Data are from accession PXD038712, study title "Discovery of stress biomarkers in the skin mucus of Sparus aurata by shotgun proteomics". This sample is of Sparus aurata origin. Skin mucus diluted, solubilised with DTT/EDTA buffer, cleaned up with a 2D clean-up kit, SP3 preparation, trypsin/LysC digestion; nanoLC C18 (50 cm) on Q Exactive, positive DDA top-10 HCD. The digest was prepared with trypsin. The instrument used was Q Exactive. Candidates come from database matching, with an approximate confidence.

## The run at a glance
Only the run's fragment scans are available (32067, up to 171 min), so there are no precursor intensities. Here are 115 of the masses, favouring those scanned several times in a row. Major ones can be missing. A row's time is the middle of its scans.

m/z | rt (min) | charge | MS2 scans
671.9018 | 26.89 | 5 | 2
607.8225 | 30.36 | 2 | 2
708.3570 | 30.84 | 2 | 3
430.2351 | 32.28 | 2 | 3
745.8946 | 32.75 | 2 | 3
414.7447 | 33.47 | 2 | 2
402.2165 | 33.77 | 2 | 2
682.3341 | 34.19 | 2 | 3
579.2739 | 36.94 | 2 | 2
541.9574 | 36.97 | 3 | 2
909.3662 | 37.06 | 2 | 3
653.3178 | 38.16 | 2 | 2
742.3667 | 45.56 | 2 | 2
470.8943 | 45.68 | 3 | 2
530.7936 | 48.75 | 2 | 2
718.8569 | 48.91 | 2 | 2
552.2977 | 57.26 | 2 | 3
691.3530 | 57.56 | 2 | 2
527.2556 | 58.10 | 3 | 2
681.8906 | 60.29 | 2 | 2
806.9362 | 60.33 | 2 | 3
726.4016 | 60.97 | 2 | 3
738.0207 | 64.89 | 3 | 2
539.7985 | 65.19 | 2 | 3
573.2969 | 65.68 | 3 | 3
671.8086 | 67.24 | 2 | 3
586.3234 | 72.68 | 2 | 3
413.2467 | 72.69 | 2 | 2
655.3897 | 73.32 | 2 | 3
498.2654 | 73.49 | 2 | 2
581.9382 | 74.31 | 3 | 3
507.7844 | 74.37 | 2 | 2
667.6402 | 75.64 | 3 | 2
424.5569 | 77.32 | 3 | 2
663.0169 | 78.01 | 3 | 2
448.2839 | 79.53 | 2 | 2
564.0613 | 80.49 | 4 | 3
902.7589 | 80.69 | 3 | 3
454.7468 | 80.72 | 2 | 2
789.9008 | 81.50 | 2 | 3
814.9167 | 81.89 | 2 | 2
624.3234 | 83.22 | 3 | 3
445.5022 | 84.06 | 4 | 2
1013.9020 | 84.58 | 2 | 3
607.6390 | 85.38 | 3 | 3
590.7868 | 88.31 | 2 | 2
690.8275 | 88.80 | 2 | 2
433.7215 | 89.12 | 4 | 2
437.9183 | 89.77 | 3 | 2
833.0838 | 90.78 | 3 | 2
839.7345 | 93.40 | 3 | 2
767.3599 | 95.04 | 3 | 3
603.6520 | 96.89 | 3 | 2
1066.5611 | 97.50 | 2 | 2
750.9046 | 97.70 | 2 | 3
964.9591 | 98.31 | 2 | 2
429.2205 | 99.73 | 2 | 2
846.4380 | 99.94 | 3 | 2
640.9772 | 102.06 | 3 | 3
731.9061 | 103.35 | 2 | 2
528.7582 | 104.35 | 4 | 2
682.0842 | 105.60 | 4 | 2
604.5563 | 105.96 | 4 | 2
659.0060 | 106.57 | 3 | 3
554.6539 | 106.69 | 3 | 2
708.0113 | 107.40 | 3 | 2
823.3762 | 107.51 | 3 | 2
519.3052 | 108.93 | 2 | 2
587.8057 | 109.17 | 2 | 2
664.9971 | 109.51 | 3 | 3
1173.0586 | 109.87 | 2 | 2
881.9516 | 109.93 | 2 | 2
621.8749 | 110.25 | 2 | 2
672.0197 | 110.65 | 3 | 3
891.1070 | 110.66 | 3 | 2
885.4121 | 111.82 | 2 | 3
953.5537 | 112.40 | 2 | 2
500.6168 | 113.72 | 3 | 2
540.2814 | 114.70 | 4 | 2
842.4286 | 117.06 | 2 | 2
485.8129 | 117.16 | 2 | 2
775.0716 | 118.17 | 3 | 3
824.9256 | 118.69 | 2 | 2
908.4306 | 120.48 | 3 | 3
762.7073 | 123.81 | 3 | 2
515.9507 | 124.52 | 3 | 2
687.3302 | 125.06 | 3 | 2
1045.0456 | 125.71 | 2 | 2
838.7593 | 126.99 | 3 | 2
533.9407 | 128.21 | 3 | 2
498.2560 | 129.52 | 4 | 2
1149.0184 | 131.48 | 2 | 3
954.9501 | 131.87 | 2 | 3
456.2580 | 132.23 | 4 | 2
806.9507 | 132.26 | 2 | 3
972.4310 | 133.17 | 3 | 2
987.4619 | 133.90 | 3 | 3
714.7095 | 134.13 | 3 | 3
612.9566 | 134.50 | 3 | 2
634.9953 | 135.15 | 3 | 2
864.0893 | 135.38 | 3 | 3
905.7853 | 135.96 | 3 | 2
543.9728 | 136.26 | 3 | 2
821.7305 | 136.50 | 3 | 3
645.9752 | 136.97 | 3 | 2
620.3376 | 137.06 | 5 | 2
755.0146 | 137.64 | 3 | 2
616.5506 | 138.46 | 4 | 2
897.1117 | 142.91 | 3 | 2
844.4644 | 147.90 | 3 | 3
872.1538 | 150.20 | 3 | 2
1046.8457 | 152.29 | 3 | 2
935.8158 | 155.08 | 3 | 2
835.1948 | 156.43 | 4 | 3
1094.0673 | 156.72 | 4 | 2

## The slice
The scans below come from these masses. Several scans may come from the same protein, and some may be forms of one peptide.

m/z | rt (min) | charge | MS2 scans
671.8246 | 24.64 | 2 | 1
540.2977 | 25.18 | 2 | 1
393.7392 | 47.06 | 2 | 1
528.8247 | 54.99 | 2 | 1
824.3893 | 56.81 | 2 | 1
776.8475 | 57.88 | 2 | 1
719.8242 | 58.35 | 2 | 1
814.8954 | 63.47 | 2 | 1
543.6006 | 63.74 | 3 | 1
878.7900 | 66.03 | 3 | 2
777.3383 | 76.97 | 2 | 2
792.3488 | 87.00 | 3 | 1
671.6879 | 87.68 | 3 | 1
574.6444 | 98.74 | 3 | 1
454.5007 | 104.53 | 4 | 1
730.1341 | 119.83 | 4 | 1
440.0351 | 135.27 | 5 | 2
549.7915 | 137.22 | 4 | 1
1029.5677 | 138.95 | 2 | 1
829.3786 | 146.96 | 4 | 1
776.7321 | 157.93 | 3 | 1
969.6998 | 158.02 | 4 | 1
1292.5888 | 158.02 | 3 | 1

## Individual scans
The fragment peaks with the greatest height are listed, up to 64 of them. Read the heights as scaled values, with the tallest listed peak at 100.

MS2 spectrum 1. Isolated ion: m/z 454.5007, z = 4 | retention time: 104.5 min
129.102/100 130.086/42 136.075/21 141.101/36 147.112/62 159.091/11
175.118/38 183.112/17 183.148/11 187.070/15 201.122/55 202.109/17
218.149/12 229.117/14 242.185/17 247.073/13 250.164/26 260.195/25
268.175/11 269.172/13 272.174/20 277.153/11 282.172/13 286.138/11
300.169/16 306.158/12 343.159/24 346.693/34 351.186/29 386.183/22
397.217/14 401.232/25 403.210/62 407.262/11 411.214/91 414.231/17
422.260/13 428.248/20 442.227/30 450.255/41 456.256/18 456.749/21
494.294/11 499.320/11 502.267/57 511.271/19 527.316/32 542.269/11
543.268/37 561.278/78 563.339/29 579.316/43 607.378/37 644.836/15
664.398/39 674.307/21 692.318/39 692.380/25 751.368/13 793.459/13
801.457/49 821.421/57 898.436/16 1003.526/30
Matches:
#1 LKGEVMDLQHGSLFLK | 99%
Ions assigned:
129.102 y1-H2O
130.086 y1-NH3
141.101 b3-H2O++
147.112 y1
242.185 b2
260.195 y2
286.138 internal GEV
401.232 y7++
407.262 y3
414.231 internal KGEV
428.248 b4
456.256 y8-H2O++
456.749 y8-NH3++
499.320 a5
527.316 b5
579.316 y10++
607.378 y5
644.836 y11++
664.398 y6
801.457 y7

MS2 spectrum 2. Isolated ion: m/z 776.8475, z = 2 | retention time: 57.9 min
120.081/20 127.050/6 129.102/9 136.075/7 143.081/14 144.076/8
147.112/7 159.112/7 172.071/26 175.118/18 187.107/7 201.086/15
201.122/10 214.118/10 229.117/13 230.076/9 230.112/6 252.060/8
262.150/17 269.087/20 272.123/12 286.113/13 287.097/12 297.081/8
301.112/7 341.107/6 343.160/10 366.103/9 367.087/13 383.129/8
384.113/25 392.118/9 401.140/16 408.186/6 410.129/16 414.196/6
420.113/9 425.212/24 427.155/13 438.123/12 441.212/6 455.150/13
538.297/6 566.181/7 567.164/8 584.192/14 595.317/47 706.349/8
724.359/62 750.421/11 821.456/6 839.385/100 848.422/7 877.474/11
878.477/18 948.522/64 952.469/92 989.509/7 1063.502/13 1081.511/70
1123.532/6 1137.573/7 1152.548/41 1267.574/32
Matches:
#1 NGNDAEIDEGLYSR | 99%
Ions assigned:
136.075 immonium Y
144.076 a2
172.071 b2
175.118 y1
201.086 internal AE
201.122 internal ID-CO
229.117 internal ID
230.076 internal ND
262.150 y2
269.087 b3-NH3
286.113 b3
287.097 internal GND
301.112 internal NDA
383.129 b4-H2O
384.113 b4-NH3
401.140 b4
408.186 y3-NH3
425.212 y3
455.150 b5-NH3
538.297 y4
584.192 b6-NH3
595.317 y5
706.349 y6-H2O
724.359 y6
839.385 y7
952.469 y8
1063.502 y9-H2O
1081.511 y9
1152.548 y10
1267.574 y11
Likely interfering peptide: AAAEAMQGPIQTAYK/2 at m/z 775.39, with b2 143.081, y1 147.112, b3 214.118, b4 343.160, b5 414.196, y8 877.474

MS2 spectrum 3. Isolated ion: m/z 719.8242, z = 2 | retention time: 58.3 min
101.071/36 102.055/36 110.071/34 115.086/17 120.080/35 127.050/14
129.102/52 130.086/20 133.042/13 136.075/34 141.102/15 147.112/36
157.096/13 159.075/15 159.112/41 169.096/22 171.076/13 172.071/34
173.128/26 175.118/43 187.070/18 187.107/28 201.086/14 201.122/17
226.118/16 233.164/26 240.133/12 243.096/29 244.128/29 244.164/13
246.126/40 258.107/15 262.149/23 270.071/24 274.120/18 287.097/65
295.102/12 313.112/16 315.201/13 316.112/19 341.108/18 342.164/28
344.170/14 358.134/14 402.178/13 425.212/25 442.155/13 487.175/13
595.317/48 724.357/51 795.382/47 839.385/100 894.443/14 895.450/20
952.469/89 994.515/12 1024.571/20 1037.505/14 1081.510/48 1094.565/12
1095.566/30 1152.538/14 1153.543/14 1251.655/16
Relative to scan 2, the neutral mass is about 114.05 Da lighter. Shared peaks include that scan's y2, y3, y5, y6, y7, y8, y9 and y10. Moved by the same mass: that scan's b3 to 172.071 (b2 here), b4 to 287.097 (b3 here).
Matches:
#1 GNDAEIDEGLYSR | 99%
Ions assigned:
102.055 immonium E
136.075 immonium Y
172.071 b2
175.118 y1
262.149 y2
270.071 b3-NH3
287.097 b3
316.112 internal DAE
341.108 b4-NH3
358.134 b4
425.212 y3
487.175 b5
595.317 y5
724.357 y6
839.385 y7
952.469 y8
1081.510 y9
1152.538 y10
1153.543 y10 isotope

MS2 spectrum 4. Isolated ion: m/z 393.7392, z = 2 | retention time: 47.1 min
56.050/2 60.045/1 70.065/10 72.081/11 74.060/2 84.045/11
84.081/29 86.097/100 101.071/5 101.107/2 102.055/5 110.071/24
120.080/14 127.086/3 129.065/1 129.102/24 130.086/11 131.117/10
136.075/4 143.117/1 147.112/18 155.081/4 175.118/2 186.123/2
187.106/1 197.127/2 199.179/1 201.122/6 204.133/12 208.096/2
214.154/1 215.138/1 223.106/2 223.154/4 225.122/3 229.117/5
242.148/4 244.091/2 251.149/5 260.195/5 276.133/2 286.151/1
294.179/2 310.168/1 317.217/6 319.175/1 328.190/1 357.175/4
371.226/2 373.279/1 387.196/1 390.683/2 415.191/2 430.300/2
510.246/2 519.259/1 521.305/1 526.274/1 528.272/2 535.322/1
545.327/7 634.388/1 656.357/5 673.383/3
Matches:
#1 LQDLLGK | 50%
#2 IQDLLGK | 50%
Ions assigned (best match):
84.045 immonium Q-NH3
84.081 immonium K-NH3
86.097 immonium L/I
101.071 immonium Q
101.107 immonium K
129.102 y1-H2O
130.086 y1-NH3
147.112 y1
186.123 y2-H2O
187.106 y2-NH3
201.122 internal DL-CO
204.133 y2
214.154 a2
225.122 b2-NH3
229.117 internal DL
242.148 b2
244.091 internal QD
317.217 y3
328.190 y6-H2O++
357.175 b3
430.300 y4
545.327 y5
656.357 y6-NH3
673.383 y6

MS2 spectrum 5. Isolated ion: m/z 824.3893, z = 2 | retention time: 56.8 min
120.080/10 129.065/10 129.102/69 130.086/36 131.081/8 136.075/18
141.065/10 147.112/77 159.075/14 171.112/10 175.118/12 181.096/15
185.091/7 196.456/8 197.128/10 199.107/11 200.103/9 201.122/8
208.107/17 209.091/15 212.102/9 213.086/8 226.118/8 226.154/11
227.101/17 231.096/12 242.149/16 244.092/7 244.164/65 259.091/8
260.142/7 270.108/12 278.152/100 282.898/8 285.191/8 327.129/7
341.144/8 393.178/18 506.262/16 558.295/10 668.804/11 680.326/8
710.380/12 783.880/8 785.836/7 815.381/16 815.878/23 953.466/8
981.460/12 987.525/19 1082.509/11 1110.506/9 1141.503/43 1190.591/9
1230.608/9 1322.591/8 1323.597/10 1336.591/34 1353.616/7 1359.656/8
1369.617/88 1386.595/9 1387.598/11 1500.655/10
Matches:
#1 GTEEDQPRIDIDMK selected as M+1 | 90%
Ions assigned:
129.102 y1-H2O
130.086 y1-NH3
131.081 a2
141.065 b2-H2O
147.112 y1
159.075 b2
213.086 internal TE-H2O
226.118 internal QP
231.096 internal TE
244.092 internal DQ
259.091 internal EE
260.142 y2-H2O
270.108 b3-H2O
278.152 y2
341.144 internal DQP
393.178 y3
506.262 y4
558.295 y9++
680.326 y11++
710.380 internal PRIDID
987.525 y8
1141.503 b10
1230.608 y10
1359.656 y11
1369.617 b12
1500.655 b13

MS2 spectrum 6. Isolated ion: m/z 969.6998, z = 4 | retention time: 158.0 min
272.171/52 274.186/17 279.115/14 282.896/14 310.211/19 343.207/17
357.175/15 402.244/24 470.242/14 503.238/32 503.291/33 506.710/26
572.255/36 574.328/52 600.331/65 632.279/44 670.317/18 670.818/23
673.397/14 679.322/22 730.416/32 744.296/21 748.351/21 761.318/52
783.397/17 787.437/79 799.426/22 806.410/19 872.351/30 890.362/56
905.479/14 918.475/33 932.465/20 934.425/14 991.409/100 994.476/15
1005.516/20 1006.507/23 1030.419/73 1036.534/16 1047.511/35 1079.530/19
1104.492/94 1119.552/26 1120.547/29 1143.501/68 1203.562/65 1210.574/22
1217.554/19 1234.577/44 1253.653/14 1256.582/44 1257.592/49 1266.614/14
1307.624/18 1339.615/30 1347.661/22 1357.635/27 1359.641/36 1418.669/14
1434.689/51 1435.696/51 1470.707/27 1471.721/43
Matches:
#1 FMPIMQWLYFDALEC[+57.0215]LAEEEGVVLTEEEC[+57.0215]APR | 99%
Ions assigned:
272.171 y2
279.115 b2
343.207 y3
470.242 internal PIMQ
503.238 y4
632.279 y5
744.296 y6-NH3
748.351 b6
761.318 y6
872.351 y7-H2O
890.362 y7
934.425 b7
991.409 y8
1047.511 b8
1104.492 y9
1203.562 y10
1210.574 b9
1357.635 b10
1359.641 y12

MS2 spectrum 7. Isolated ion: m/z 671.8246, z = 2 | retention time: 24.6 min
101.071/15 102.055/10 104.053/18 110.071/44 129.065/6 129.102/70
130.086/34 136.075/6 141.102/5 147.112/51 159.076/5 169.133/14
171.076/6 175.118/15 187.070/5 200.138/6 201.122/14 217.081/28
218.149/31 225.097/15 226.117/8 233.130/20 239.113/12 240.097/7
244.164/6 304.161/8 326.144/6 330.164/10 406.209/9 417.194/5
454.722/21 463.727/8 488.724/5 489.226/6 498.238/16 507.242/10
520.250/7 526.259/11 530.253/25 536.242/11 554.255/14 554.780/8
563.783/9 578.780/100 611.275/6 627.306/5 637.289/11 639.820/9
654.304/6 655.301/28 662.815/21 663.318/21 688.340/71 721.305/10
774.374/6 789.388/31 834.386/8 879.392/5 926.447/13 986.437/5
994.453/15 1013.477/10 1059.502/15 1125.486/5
Matches:
#1 TDLSHTPANGMAK | 99%
Ions assigned:
104.053 immonium M
110.071 immonium H
129.102 y1-H2O
130.086 y1-NH3
147.112 y1
200.138 y2-H2O
201.122 y2-NH3
217.081 b2
218.149 y2
225.097 internal SH
239.113 internal HT
326.144 internal SHT
330.164 b3
406.209 y4
417.194 b4
454.722 y9-H2O++
463.727 y9++
488.724 b10-H2O++
489.226 b10-H2O++ isotope
498.238 y10-H2O++
507.242 y10++
520.250 y5
526.259 a5
536.242 b5-H2O
554.255 b5
554.780 y11-H2O++
563.783 y11++
627.306 a6
637.289 b6-H2O
655.301 b6
662.815 prec-H2O++
663.318 prec-H2O++ isotope
688.340 y7
789.388 y8
926.447 y9
994.453 b10
1013.477 y10
1125.486 b11

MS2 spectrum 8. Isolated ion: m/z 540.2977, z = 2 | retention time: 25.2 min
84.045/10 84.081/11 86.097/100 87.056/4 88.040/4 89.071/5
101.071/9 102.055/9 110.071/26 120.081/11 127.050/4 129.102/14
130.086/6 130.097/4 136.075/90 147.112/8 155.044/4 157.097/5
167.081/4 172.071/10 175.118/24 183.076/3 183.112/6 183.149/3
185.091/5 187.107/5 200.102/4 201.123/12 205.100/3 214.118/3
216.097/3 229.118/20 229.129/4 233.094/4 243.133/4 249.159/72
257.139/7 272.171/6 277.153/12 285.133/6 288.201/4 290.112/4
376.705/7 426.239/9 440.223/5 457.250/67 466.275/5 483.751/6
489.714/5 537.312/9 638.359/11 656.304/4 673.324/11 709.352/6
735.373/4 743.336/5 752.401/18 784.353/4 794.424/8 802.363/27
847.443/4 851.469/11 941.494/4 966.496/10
Matches:
#1 IDVNTAYKR | 99%
Ions assigned:
84.081 immonium K-NH3
86.097 immonium L/I
87.056 immonium N
88.040 immonium D
136.075 immonium Y
175.118 y1
201.123 a2
214.118 internal VN
216.097 internal NT
229.118 b2
376.705 y6++
426.239 y7++
466.275 y3
483.751 y8++
537.312 y4
638.359 y5
735.373 y6-NH3
752.401 y6
851.469 y7
966.496 y8

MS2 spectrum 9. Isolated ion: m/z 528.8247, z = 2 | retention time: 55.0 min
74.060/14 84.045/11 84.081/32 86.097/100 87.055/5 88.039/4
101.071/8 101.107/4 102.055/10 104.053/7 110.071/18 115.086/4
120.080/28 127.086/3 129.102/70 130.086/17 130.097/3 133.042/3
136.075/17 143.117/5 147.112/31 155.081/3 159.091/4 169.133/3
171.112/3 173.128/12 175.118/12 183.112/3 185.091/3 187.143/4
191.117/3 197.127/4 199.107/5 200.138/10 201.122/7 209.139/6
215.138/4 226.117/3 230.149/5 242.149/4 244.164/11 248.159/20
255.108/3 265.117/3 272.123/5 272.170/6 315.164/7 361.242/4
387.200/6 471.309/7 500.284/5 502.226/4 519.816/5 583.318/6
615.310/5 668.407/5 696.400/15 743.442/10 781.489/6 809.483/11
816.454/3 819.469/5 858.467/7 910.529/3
Matches:
#1 DRLPTILTK | 99%
Ions assigned:
74.060 immonium T
84.081 immonium K-NH3
86.097 immonium L/I
88.039 a1
101.107 immonium K
129.102 y1-H2O
130.086 y1-NH3
147.112 y1
230.149 y2-H2O
248.159 y2
255.108 b2-NH3
361.242 y3
471.309 y8++
519.816 prec-H2O++
583.318 b5
668.407 a6
696.400 b6
781.489 a7
809.483 b7
910.529 b8

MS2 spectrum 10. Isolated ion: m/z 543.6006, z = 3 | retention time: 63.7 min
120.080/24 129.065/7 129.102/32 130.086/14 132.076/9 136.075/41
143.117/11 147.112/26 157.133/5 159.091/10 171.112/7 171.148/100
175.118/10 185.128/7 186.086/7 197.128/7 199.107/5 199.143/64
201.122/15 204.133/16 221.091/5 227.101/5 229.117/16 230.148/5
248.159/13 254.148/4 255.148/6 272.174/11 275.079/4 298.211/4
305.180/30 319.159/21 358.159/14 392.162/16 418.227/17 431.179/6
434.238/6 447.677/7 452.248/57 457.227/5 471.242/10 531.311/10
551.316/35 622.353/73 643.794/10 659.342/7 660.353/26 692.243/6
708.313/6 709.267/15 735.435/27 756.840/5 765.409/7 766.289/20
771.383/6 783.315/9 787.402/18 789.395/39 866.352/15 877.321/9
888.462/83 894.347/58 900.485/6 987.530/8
Matches:
#1 NC[+57.0215]RYDGQIAVFGTK | 99%
Ions assigned:
120.080 immonium F
129.102 y1-H2O
130.086 y1-NH3
136.075 immonium Y
143.117 internal AV-CO
147.112 y1
157.133 internal IA-CO
171.112 internal AV
185.128 internal IA
186.086 internal GQ
230.148 y2-H2O
248.159 y2
275.079 b2
305.180 y3
431.179 b3
434.238 y4-H2O
447.677 b7++
452.248 y4
551.316 y5
622.353 y6
692.243 b5-NH3
709.267 b5
735.435 y7
766.289 b6
866.352 a7
877.321 b7-NH3
894.347 b7

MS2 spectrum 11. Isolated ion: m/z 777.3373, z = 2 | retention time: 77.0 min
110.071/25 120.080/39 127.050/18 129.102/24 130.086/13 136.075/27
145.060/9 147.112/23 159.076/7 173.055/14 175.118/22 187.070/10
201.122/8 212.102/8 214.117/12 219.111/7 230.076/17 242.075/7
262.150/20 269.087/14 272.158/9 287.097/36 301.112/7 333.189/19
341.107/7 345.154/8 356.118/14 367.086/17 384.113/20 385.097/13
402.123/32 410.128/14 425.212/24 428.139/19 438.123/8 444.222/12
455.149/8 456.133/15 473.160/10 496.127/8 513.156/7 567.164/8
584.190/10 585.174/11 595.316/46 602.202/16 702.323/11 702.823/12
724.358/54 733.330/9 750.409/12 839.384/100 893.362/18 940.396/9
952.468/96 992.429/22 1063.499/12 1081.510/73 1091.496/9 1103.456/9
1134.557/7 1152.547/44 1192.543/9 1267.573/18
Compared with scan 2, this peptide measures about 0.98 Da heavier. Recurring here: scan 2's y3, y5, y6, y7, y8, y9, y10 and y11. Moved by the same mass: that scan's b2 to 173.055, b3 to 287.097, b4 to 402.123.
Matches:
#1 N[+0.9840]GNDAEIDEGLYSR | 95%
Ions assigned:
136.075 immonium Y
145.060 a2
159.076 internal DA-CO
173.055 b2
175.118 y1
187.070 internal DA
230.076 internal ND
262.150 y2
269.087 b3-H2O
287.097 b3
301.112 internal NDA
384.113 b4-H2O
385.097 b4-NH3
402.123 b4
425.212 y3
455.149 b5-H2O
456.133 b5-NH3
473.160 b5
584.190 b6-H2O
585.174 b6-NH3
595.316 y5
602.202 b6
724.358 y6
839.384 y7
952.468 y8
1063.499 y9-H2O
1081.510 y9
1152.547 y10
1267.573 y11

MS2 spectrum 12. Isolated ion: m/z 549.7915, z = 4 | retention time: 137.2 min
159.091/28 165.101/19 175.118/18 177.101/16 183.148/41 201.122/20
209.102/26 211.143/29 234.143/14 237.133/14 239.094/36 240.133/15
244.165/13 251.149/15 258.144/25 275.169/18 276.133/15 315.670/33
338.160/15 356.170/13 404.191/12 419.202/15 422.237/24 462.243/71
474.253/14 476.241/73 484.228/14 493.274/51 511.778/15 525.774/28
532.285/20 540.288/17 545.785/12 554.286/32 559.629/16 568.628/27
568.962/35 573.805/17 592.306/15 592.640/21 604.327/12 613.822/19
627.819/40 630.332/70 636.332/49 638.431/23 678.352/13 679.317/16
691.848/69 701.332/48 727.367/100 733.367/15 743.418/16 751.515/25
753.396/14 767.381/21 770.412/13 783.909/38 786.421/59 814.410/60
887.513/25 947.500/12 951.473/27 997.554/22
Matches:
#1 FDRPGQLHVGFQAIHAFQK | 99%
Ions assigned:
209.102 internal HA
237.133 internal HV
251.149 internal LH
258.144 y2-NH3
275.169 y2
276.133 internal FQ
315.670 y5++
356.170 internal HAF
404.191 internal GFQA
419.202 b3
422.237 y3
476.241 b8++
484.228 internal HAFQ
493.274 y4
525.774 b9++
554.286 b10++
568.628 b15+++
568.962 b15+++ isotope
573.805 y10++
592.306 b16+++
592.640 b16+++ isotope
627.819 b11++
630.332 y5
691.848 b12++
701.332 b6
727.367 b13++
743.418 y6
783.909 b14++
786.421 a7
814.410 b7
951.473 b8

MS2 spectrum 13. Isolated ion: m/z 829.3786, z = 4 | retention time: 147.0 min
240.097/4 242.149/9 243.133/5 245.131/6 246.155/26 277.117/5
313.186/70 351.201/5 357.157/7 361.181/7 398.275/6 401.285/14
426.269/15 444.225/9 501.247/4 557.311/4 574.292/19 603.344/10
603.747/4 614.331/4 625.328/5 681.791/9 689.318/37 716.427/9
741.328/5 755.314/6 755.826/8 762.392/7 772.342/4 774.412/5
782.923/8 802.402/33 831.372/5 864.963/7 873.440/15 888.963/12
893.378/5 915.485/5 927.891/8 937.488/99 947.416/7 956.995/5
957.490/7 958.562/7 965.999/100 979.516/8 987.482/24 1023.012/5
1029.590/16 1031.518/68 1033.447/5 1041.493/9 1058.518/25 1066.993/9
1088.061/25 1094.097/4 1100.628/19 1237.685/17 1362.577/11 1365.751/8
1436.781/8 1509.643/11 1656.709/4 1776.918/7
Matches:
#1 VGPDTERVYDDDFFESLDGVANALDNVDAR | 90%
Ions assigned:
246.155 y2
361.181 y3
574.292 y5
681.791 b12++
689.318 y6
802.402 y7
873.440 y8
893.378 b15++
927.891 b16-H2O++
987.482 y9
1041.493 y10-NH3
1058.518 y10
1362.577 b12
1509.643 b13
1656.709 b14
Likely interfering peptide: IAQIMGPPDQAQHAAEIISDLLR/3 at m/z 829.77, with b3 313.186, y3 401.285, b4 426.269, b5 557.311, y5 603.344, b6 614.331, y6 716.427, y9 1029.590, y10 1100.628, y11 1237.685, y12 1365.751, y13 1436.781, y16 1776.918

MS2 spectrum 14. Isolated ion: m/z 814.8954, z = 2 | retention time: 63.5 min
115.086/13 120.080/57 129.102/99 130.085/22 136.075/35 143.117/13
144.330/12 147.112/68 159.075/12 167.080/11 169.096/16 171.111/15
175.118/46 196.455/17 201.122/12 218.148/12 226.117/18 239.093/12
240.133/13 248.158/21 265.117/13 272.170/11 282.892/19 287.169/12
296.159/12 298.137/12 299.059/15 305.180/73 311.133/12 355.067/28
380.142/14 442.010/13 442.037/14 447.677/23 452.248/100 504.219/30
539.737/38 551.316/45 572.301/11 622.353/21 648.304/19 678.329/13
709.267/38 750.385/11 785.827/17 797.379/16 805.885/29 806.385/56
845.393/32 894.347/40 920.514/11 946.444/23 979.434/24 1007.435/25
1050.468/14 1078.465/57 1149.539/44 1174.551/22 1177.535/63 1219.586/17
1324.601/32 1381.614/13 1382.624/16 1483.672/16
Same neutral mass as scan 10, at another charge and at about the same time. Recurring here: that scan's b7, b7++, y1, y2, y3, y4, y5 and y6.
Matches:
#1 NC[+57.0215]RYDGQIAVFGTK | 99%
Ions assigned:
120.080 immonium F
129.102 y1-H2O
130.085 y1-NH3
136.075 immonium Y
143.117 internal AV-CO
147.112 y1
159.075 internal GT
171.111 internal AV
248.158 y2
287.169 y3-H2O
305.180 y3
447.677 b7++
452.248 y4
504.219 b8++
539.737 b9++
551.316 y5
622.353 y6
709.267 b5
805.885 prec-H2O++
806.385 prec-NH3++
894.347 b7
920.514 y9
979.434 a8
1007.435 b8
1050.468 a9
1078.465 b9
1149.539 a10
1177.535 b10
1324.601 b11
1381.614 b12
1382.624 b12 isotope

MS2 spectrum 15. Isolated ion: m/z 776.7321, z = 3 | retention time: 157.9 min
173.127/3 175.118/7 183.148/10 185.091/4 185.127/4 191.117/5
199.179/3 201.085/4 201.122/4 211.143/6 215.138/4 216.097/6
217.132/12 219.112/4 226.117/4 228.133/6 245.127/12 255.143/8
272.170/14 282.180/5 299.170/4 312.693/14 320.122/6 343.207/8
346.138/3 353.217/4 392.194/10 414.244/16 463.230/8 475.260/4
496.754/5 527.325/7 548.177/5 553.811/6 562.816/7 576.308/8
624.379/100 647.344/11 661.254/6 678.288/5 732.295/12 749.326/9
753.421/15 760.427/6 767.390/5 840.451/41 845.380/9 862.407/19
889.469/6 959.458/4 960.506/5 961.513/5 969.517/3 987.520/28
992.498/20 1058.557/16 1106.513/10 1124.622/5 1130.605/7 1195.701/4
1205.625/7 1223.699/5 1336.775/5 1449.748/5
Matches:
#1 N[+0.9840]GFM[+15.9949]NLALPFFAFSEPIAAPR selected as M+1 | 65%
#2 NGFM[+15.9949]NLALPFFAFSEPIAAPR selected as M+2 | 25%
Ions assigned (best match):
175.118 y1
183.148 internal LP-CO
185.127 internal LA
191.117 internal FA-CO
211.143 internal LP
217.132 internal PF-CO
219.112 internal FA
228.133 internal NL
245.127 internal PF
255.143 y2-NH3
272.170 y2
282.180 internal ALP
299.170 internal NLA
312.693 y6++
320.122 b3
343.207 y3
353.217 internal PIAA
392.194 internal PFF
414.244 y4
463.230 internal PFFA
527.325 y5
624.379 y6
753.421 y7
840.451 y8
969.517 y9-H2O
987.520 y9
1058.557 y10
1205.625 y11
1449.748 y13

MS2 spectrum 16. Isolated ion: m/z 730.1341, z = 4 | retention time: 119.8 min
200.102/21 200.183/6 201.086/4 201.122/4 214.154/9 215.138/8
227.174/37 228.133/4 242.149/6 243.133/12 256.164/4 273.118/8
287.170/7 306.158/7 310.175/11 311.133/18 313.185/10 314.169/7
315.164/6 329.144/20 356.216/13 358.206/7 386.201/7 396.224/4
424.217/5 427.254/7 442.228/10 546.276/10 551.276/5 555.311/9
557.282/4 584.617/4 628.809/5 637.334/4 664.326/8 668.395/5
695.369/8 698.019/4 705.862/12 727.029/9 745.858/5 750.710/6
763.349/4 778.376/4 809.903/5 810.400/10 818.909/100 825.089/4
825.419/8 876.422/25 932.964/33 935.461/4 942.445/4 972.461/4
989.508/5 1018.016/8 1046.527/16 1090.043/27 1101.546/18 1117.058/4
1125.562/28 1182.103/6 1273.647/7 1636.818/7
Matches:
#1 LLEAQIASGGIIDPEHGHRIDVNTAYK | 99%
Ions assigned:
200.102 internal AQ
201.086 internal EA
214.154 internal QI-CO
215.138 internal LE-CO
227.174 b2
228.133 internal GGI
242.149 internal QI
243.133 internal LE
273.118 internal ASGG
310.175 y2
311.133 internal EAQ-H2O
313.185 internal AQI
314.169 internal LEA
315.164 internal VNT
329.144 internal EAQ
356.216 b3
386.201 internal VNTA
427.254 b4
442.228 internal LEAQ
546.276 y14+++
555.311 b5
584.617 y15+++
637.334 y11++
668.395 b6
695.369 y6
698.019 y19+++
705.862 y12++
727.029 y20+++
750.710 y21+++
809.903 y14-H2O++
810.400 y7
818.909 y14++
876.422 y15++
932.964 y16++
989.508 y17++
1018.016 y18++
1046.527 y19++
1090.043 y20++
1117.058 y21-NH3++
1125.562 y21++
1182.103 y22++
1636.818 y14

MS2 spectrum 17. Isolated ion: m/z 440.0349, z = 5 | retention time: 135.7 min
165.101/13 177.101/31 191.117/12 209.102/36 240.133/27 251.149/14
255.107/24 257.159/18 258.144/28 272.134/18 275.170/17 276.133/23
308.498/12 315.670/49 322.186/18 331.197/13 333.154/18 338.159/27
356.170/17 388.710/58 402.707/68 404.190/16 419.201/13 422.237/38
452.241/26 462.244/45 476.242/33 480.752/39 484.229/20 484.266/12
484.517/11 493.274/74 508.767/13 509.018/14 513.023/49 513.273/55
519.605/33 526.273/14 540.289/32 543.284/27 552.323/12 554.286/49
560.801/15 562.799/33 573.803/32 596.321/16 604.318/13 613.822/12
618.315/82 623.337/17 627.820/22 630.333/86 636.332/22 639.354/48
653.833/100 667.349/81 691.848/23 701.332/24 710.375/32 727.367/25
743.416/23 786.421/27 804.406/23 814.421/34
Same neutral mass as scan 12, at another charge, but 2 min earlier. Shared peaks include scan 12's b13++, y2, y3, y4, y5, y5++, y6 and y10++.
Matches:
#1 FDRPGQLHVGFQAIHAFQK | 99%
Ions assigned:
257.159 y2-H2O
258.144 y2-NH3
275.170 y2
315.670 y5++
322.186 internal AIH
333.154 internal GFQ
356.170 internal HAF
404.190 internal GFQA
419.201 b3
422.237 y3
476.242 b8++
484.229 internal HAFQ
493.274 y4
554.286 b10++
573.803 y10++
623.337 y11++
627.820 b11++
630.333 y5
691.848 b12++
701.332 b6
727.367 b13++
743.416 y6
786.421 a7
814.421 b7

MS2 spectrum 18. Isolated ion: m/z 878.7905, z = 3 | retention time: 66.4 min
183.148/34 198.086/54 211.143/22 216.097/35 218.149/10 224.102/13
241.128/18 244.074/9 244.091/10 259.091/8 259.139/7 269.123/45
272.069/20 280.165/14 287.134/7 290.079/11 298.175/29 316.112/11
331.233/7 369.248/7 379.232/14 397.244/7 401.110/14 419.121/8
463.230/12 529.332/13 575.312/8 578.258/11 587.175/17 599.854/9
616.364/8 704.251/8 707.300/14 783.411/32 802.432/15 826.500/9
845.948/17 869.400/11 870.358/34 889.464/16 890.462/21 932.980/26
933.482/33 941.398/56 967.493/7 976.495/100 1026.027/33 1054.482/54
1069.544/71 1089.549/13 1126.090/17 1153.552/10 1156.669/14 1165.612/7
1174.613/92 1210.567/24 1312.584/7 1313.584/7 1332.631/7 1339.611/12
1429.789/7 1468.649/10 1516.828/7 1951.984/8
Matches:
#1 GASAPLSVSSSSSSSSVSSRPLSPTLAK | 99%
Ions assigned:
183.148 internal PL-CO
198.086 b3-H2O
211.143 internal PL
216.097 b3
218.149 y2
259.139 a4
269.123 b4-H2O
280.165 internal PLS-H2O
287.134 b4
298.175 internal PLS
331.233 y3
397.244 internal PLSV
529.332 y5
616.364 y6
802.432 y16++
826.500 y8
845.948 y17++
889.464 y18++
932.980 y19++
933.482 y19++ isotope
967.493 y20-H2O++
976.495 y20++
1026.027 y21++
1069.544 y22++
1126.090 y23++
1156.669 y11
1165.612 y24-H2O++
1174.613 y24++
1429.789 y14
1516.828 y15
1951.984 y20

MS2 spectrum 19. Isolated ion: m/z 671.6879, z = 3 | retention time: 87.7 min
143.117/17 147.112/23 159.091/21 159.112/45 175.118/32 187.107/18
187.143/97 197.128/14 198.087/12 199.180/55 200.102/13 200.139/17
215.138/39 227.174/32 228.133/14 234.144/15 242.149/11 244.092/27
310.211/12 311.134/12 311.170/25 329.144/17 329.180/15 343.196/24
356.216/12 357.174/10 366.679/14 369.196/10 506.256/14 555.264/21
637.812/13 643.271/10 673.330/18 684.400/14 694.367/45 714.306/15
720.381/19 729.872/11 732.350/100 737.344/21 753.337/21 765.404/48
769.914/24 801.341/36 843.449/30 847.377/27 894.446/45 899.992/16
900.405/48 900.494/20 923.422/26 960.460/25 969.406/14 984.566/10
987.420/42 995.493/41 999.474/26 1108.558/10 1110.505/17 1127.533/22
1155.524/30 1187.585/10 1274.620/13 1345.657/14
Relative to scan 16, the neutral mass is about 904.47 Da lighter. Shared peaks include that scan's b2 and b3. Shifted by that mass, divided by the ion's charge: scan 16's y14 to 732.350 (y6 here), y14++ to 366.679 (y6++ here), y20++ to 637.812 (y12++ here), y21++ to 673.330 (y13++ here), y22++ to 729.872 (y14++ here).
Matches:
#1 LLEAQIASGGIIDPEHGHR | 99%
Ions assigned:
175.118 y1
199.180 a2
227.174 b2
228.133 internal GGI
311.134 internal EAQ-H2O
329.144 internal EAQ
329.180 internal IASG
356.216 b3
366.679 y6++
369.196 y3
506.256 y4
637.812 y12++
673.330 y13++
729.872 y14++
732.350 y6
847.377 y7
960.460 y8
1187.585 y11
1274.620 y12
1345.657 y13

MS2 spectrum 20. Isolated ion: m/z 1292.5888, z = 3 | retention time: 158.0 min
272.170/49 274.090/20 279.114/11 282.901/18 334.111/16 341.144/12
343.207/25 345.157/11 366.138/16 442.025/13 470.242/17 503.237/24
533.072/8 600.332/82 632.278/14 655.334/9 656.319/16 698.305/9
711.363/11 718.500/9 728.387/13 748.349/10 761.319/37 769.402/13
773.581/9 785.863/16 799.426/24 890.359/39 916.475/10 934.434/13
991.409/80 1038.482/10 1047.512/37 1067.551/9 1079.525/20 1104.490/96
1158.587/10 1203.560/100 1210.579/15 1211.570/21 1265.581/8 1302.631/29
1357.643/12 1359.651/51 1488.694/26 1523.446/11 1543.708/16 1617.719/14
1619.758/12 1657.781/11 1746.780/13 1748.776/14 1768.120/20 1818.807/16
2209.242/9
The same neutral mass as scan 6, in a different charge state and at about the same time. Shared peaks include scan 6's y4, y5, y6, y7, y8, y9, y10 and y12.
Matches:
#1 FMPIMQWLYFDALEC[+57.0215]LAEEEGVVLTEEEC[+57.0215]APR | 99%
Ions assigned:
272.170 y2
279.114 b2
343.207 y3
345.157 internal C[+57.0215]LA
470.242 internal PIMQ
503.237 y4
632.278 y5
656.319 internal PIMQW
748.349 b6
761.319 y6
769.402 internal PIMQWL
890.359 y7
934.434 b7
991.409 y8
1047.512 b8
1104.490 y9
1203.560 y10
1210.579 b9
1302.631 y11
1357.643 b10
1359.651 y12
1488.694 y13
1543.708 b12
1617.719 y14
1746.780 y15

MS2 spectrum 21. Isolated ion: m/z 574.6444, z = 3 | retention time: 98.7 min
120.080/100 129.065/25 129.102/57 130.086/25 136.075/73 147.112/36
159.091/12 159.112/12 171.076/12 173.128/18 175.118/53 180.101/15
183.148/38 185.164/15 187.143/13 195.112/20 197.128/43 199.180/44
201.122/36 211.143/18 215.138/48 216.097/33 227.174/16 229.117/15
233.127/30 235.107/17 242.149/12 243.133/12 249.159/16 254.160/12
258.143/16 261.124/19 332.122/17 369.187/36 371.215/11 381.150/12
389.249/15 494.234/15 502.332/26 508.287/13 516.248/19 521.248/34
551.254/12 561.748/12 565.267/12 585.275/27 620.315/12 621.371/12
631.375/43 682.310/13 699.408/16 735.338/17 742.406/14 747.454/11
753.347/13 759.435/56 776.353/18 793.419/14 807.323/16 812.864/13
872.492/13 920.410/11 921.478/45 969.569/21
Matches:
#1 GGHELGTTPLQELTLR | 99%
Ions assigned:
175.118 y1
371.215 y6-H2O++
381.150 b4
389.249 y3
494.234 b5
502.332 y4
551.254 b6
631.375 y5
735.338 b8-H2O
742.406 y6-NH3
753.347 b8
759.435 y6
969.569 y8

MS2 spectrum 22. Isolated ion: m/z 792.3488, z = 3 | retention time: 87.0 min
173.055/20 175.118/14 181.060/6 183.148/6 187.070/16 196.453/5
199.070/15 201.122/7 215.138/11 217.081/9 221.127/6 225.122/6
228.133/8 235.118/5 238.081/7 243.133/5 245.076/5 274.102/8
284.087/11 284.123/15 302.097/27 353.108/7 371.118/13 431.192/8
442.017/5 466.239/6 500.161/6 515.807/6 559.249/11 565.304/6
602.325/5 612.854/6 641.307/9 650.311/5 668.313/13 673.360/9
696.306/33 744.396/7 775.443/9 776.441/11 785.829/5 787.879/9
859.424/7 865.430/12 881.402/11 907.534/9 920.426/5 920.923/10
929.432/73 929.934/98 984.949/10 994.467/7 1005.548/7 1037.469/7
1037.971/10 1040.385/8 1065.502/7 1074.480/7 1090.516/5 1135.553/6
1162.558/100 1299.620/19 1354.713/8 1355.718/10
Matches:
#1 DGESEPGEFQHPAEGGWVYQR | 99%
Ions assigned:
173.055 b2
175.118 y1
187.070 internal GE
199.070 internal ES-H2O
217.081 internal ES
235.118 internal HP
274.102 a3
284.087 b3-H2O
284.123 internal EPG
302.097 b3
371.118 b4-H2O
431.192 internal PGEF
466.239 y3
500.161 b5-H2O
559.249 internal PGEFQ
565.304 y4
641.307 y11-H2O++
650.311 y11++
696.306 internal PGEFQH
787.879 y13++
865.430 y7
920.426 y16-H2O++
920.923 y16-NH3++
929.432 y16++
929.934 y16++ isotope
984.949 y17-H2O++
994.467 y8
1037.469 y18++
1037.971 y18++ isotope
1065.502 y9
1162.558 y10
1299.620 y11

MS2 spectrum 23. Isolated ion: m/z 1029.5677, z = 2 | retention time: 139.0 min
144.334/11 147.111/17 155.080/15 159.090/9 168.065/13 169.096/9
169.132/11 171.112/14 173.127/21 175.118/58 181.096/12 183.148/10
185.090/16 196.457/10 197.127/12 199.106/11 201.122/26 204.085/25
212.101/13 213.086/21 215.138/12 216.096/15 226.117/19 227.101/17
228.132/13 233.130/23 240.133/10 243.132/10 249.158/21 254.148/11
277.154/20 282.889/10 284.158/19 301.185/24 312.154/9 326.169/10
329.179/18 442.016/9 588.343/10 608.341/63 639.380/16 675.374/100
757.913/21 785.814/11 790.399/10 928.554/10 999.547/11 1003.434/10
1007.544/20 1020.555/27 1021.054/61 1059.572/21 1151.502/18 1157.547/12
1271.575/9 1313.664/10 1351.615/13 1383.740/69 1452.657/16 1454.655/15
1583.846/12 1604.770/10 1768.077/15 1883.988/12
Matches:
#1 ISITEALDRGLVDSITAQR | 99%
Ions assigned:
171.112 internal GL
173.127 a2
175.118 y1
197.127 internal IT-H2O
201.122 b2
215.138 internal IT
588.343 y5
608.341 y11++
675.374 y6
757.913 y14++
790.399 y7
999.547 b9
1020.555 prec-H2O++
1021.054 prec-H2O++ isotope
1059.572 y10
1313.664 y12-NH3
1383.740 b13
1583.846 b15
1883.988 b18

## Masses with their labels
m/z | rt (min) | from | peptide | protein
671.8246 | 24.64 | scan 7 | TDLSHTPANGMAK | uba1
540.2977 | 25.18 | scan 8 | IDVNTAYKR | Desmoplakin b (A0A671W225)
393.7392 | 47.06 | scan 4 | LQDLLGK (I or L uncertain) | uba1
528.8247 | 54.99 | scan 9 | DRLPTILTK | ARMT1
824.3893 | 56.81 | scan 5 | GTEEDQPRIDIDMK selected as M+1 | PLS3
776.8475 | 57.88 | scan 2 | NGNDAEIDEGLYSR | uba1
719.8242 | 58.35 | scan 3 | GNDAEIDEGLYSR | uba1
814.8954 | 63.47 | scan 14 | NC[+57.0215]RYDGQIAVFGTK | uba1
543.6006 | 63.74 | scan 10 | NC[+57.0215]RYDGQIAVFGTK | uba1
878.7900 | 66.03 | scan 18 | GASAPLSVSSSSSSSSVSSRPLSPTLAK | Desmoplakin b (A0A671W225)
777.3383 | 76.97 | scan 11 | N[+0.9840]GNDAEIDEGLYSR | uba1
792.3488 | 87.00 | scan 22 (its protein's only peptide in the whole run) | DGESEPGEFQHPAEGGWVYQR | PNPO (rests on one peptide)
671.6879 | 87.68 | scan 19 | LLEAQIASGGIIDPEHGHR | Desmoplakin b (A0A671W225)
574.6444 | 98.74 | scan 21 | GGHELGTTPLQELTLR | ARFGEF1
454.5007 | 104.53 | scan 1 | LKGEVMDLQHGSLFLK | LDHA
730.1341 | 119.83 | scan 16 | LLEAQIASGGIIDPEHGHRIDVNTAYK | Desmoplakin b (A0A671W225)
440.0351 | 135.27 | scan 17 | FDRPGQLHVGFQAIHAFQK | uba1
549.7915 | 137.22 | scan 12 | FDRPGQLHVGFQAIHAFQK | uba1
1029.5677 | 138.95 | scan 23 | ISITEALDRGLVDSITAQR | Desmoplakin b (A0A671W225)
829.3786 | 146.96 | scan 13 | VGPDTERVYDDDFFESLDGVANALDNVDAR | uba1
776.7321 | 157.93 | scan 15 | N[+0.9840]GFM[+15.9949]NLALPFFAFSEPIAAPR selected as M+1 (uncertain) | uba1
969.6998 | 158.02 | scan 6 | FMPIMQWLYFDALEC[+57.0215]LAEEEGVVLTEEEC[+57.0215]APR | uba1
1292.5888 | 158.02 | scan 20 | FMPIMQWLYFDALEC[+57.0215]LAEEEGVVLTEEEC[+57.0215]APR | uba1

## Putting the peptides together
- Scans 2, 3, 4, 6, 7, 10, 11, 12, 13, 14, 15, 17 and 20: 9 peptides of E1 ubiquitin-activating enzyme (uba1, A0A671UQN0). These scans cover residues 64-90, 356-374, 450-502, 585-614 and 956-976 of its 1090 residues.
- Scans 8, 16, 18, 19 and 23: 5 peptides of Desmoplakin b (LOC115591463, A0A671W225). These scans cover residues 4041-4068, 4346-4373 and 4435-4453 of its 4676 residues.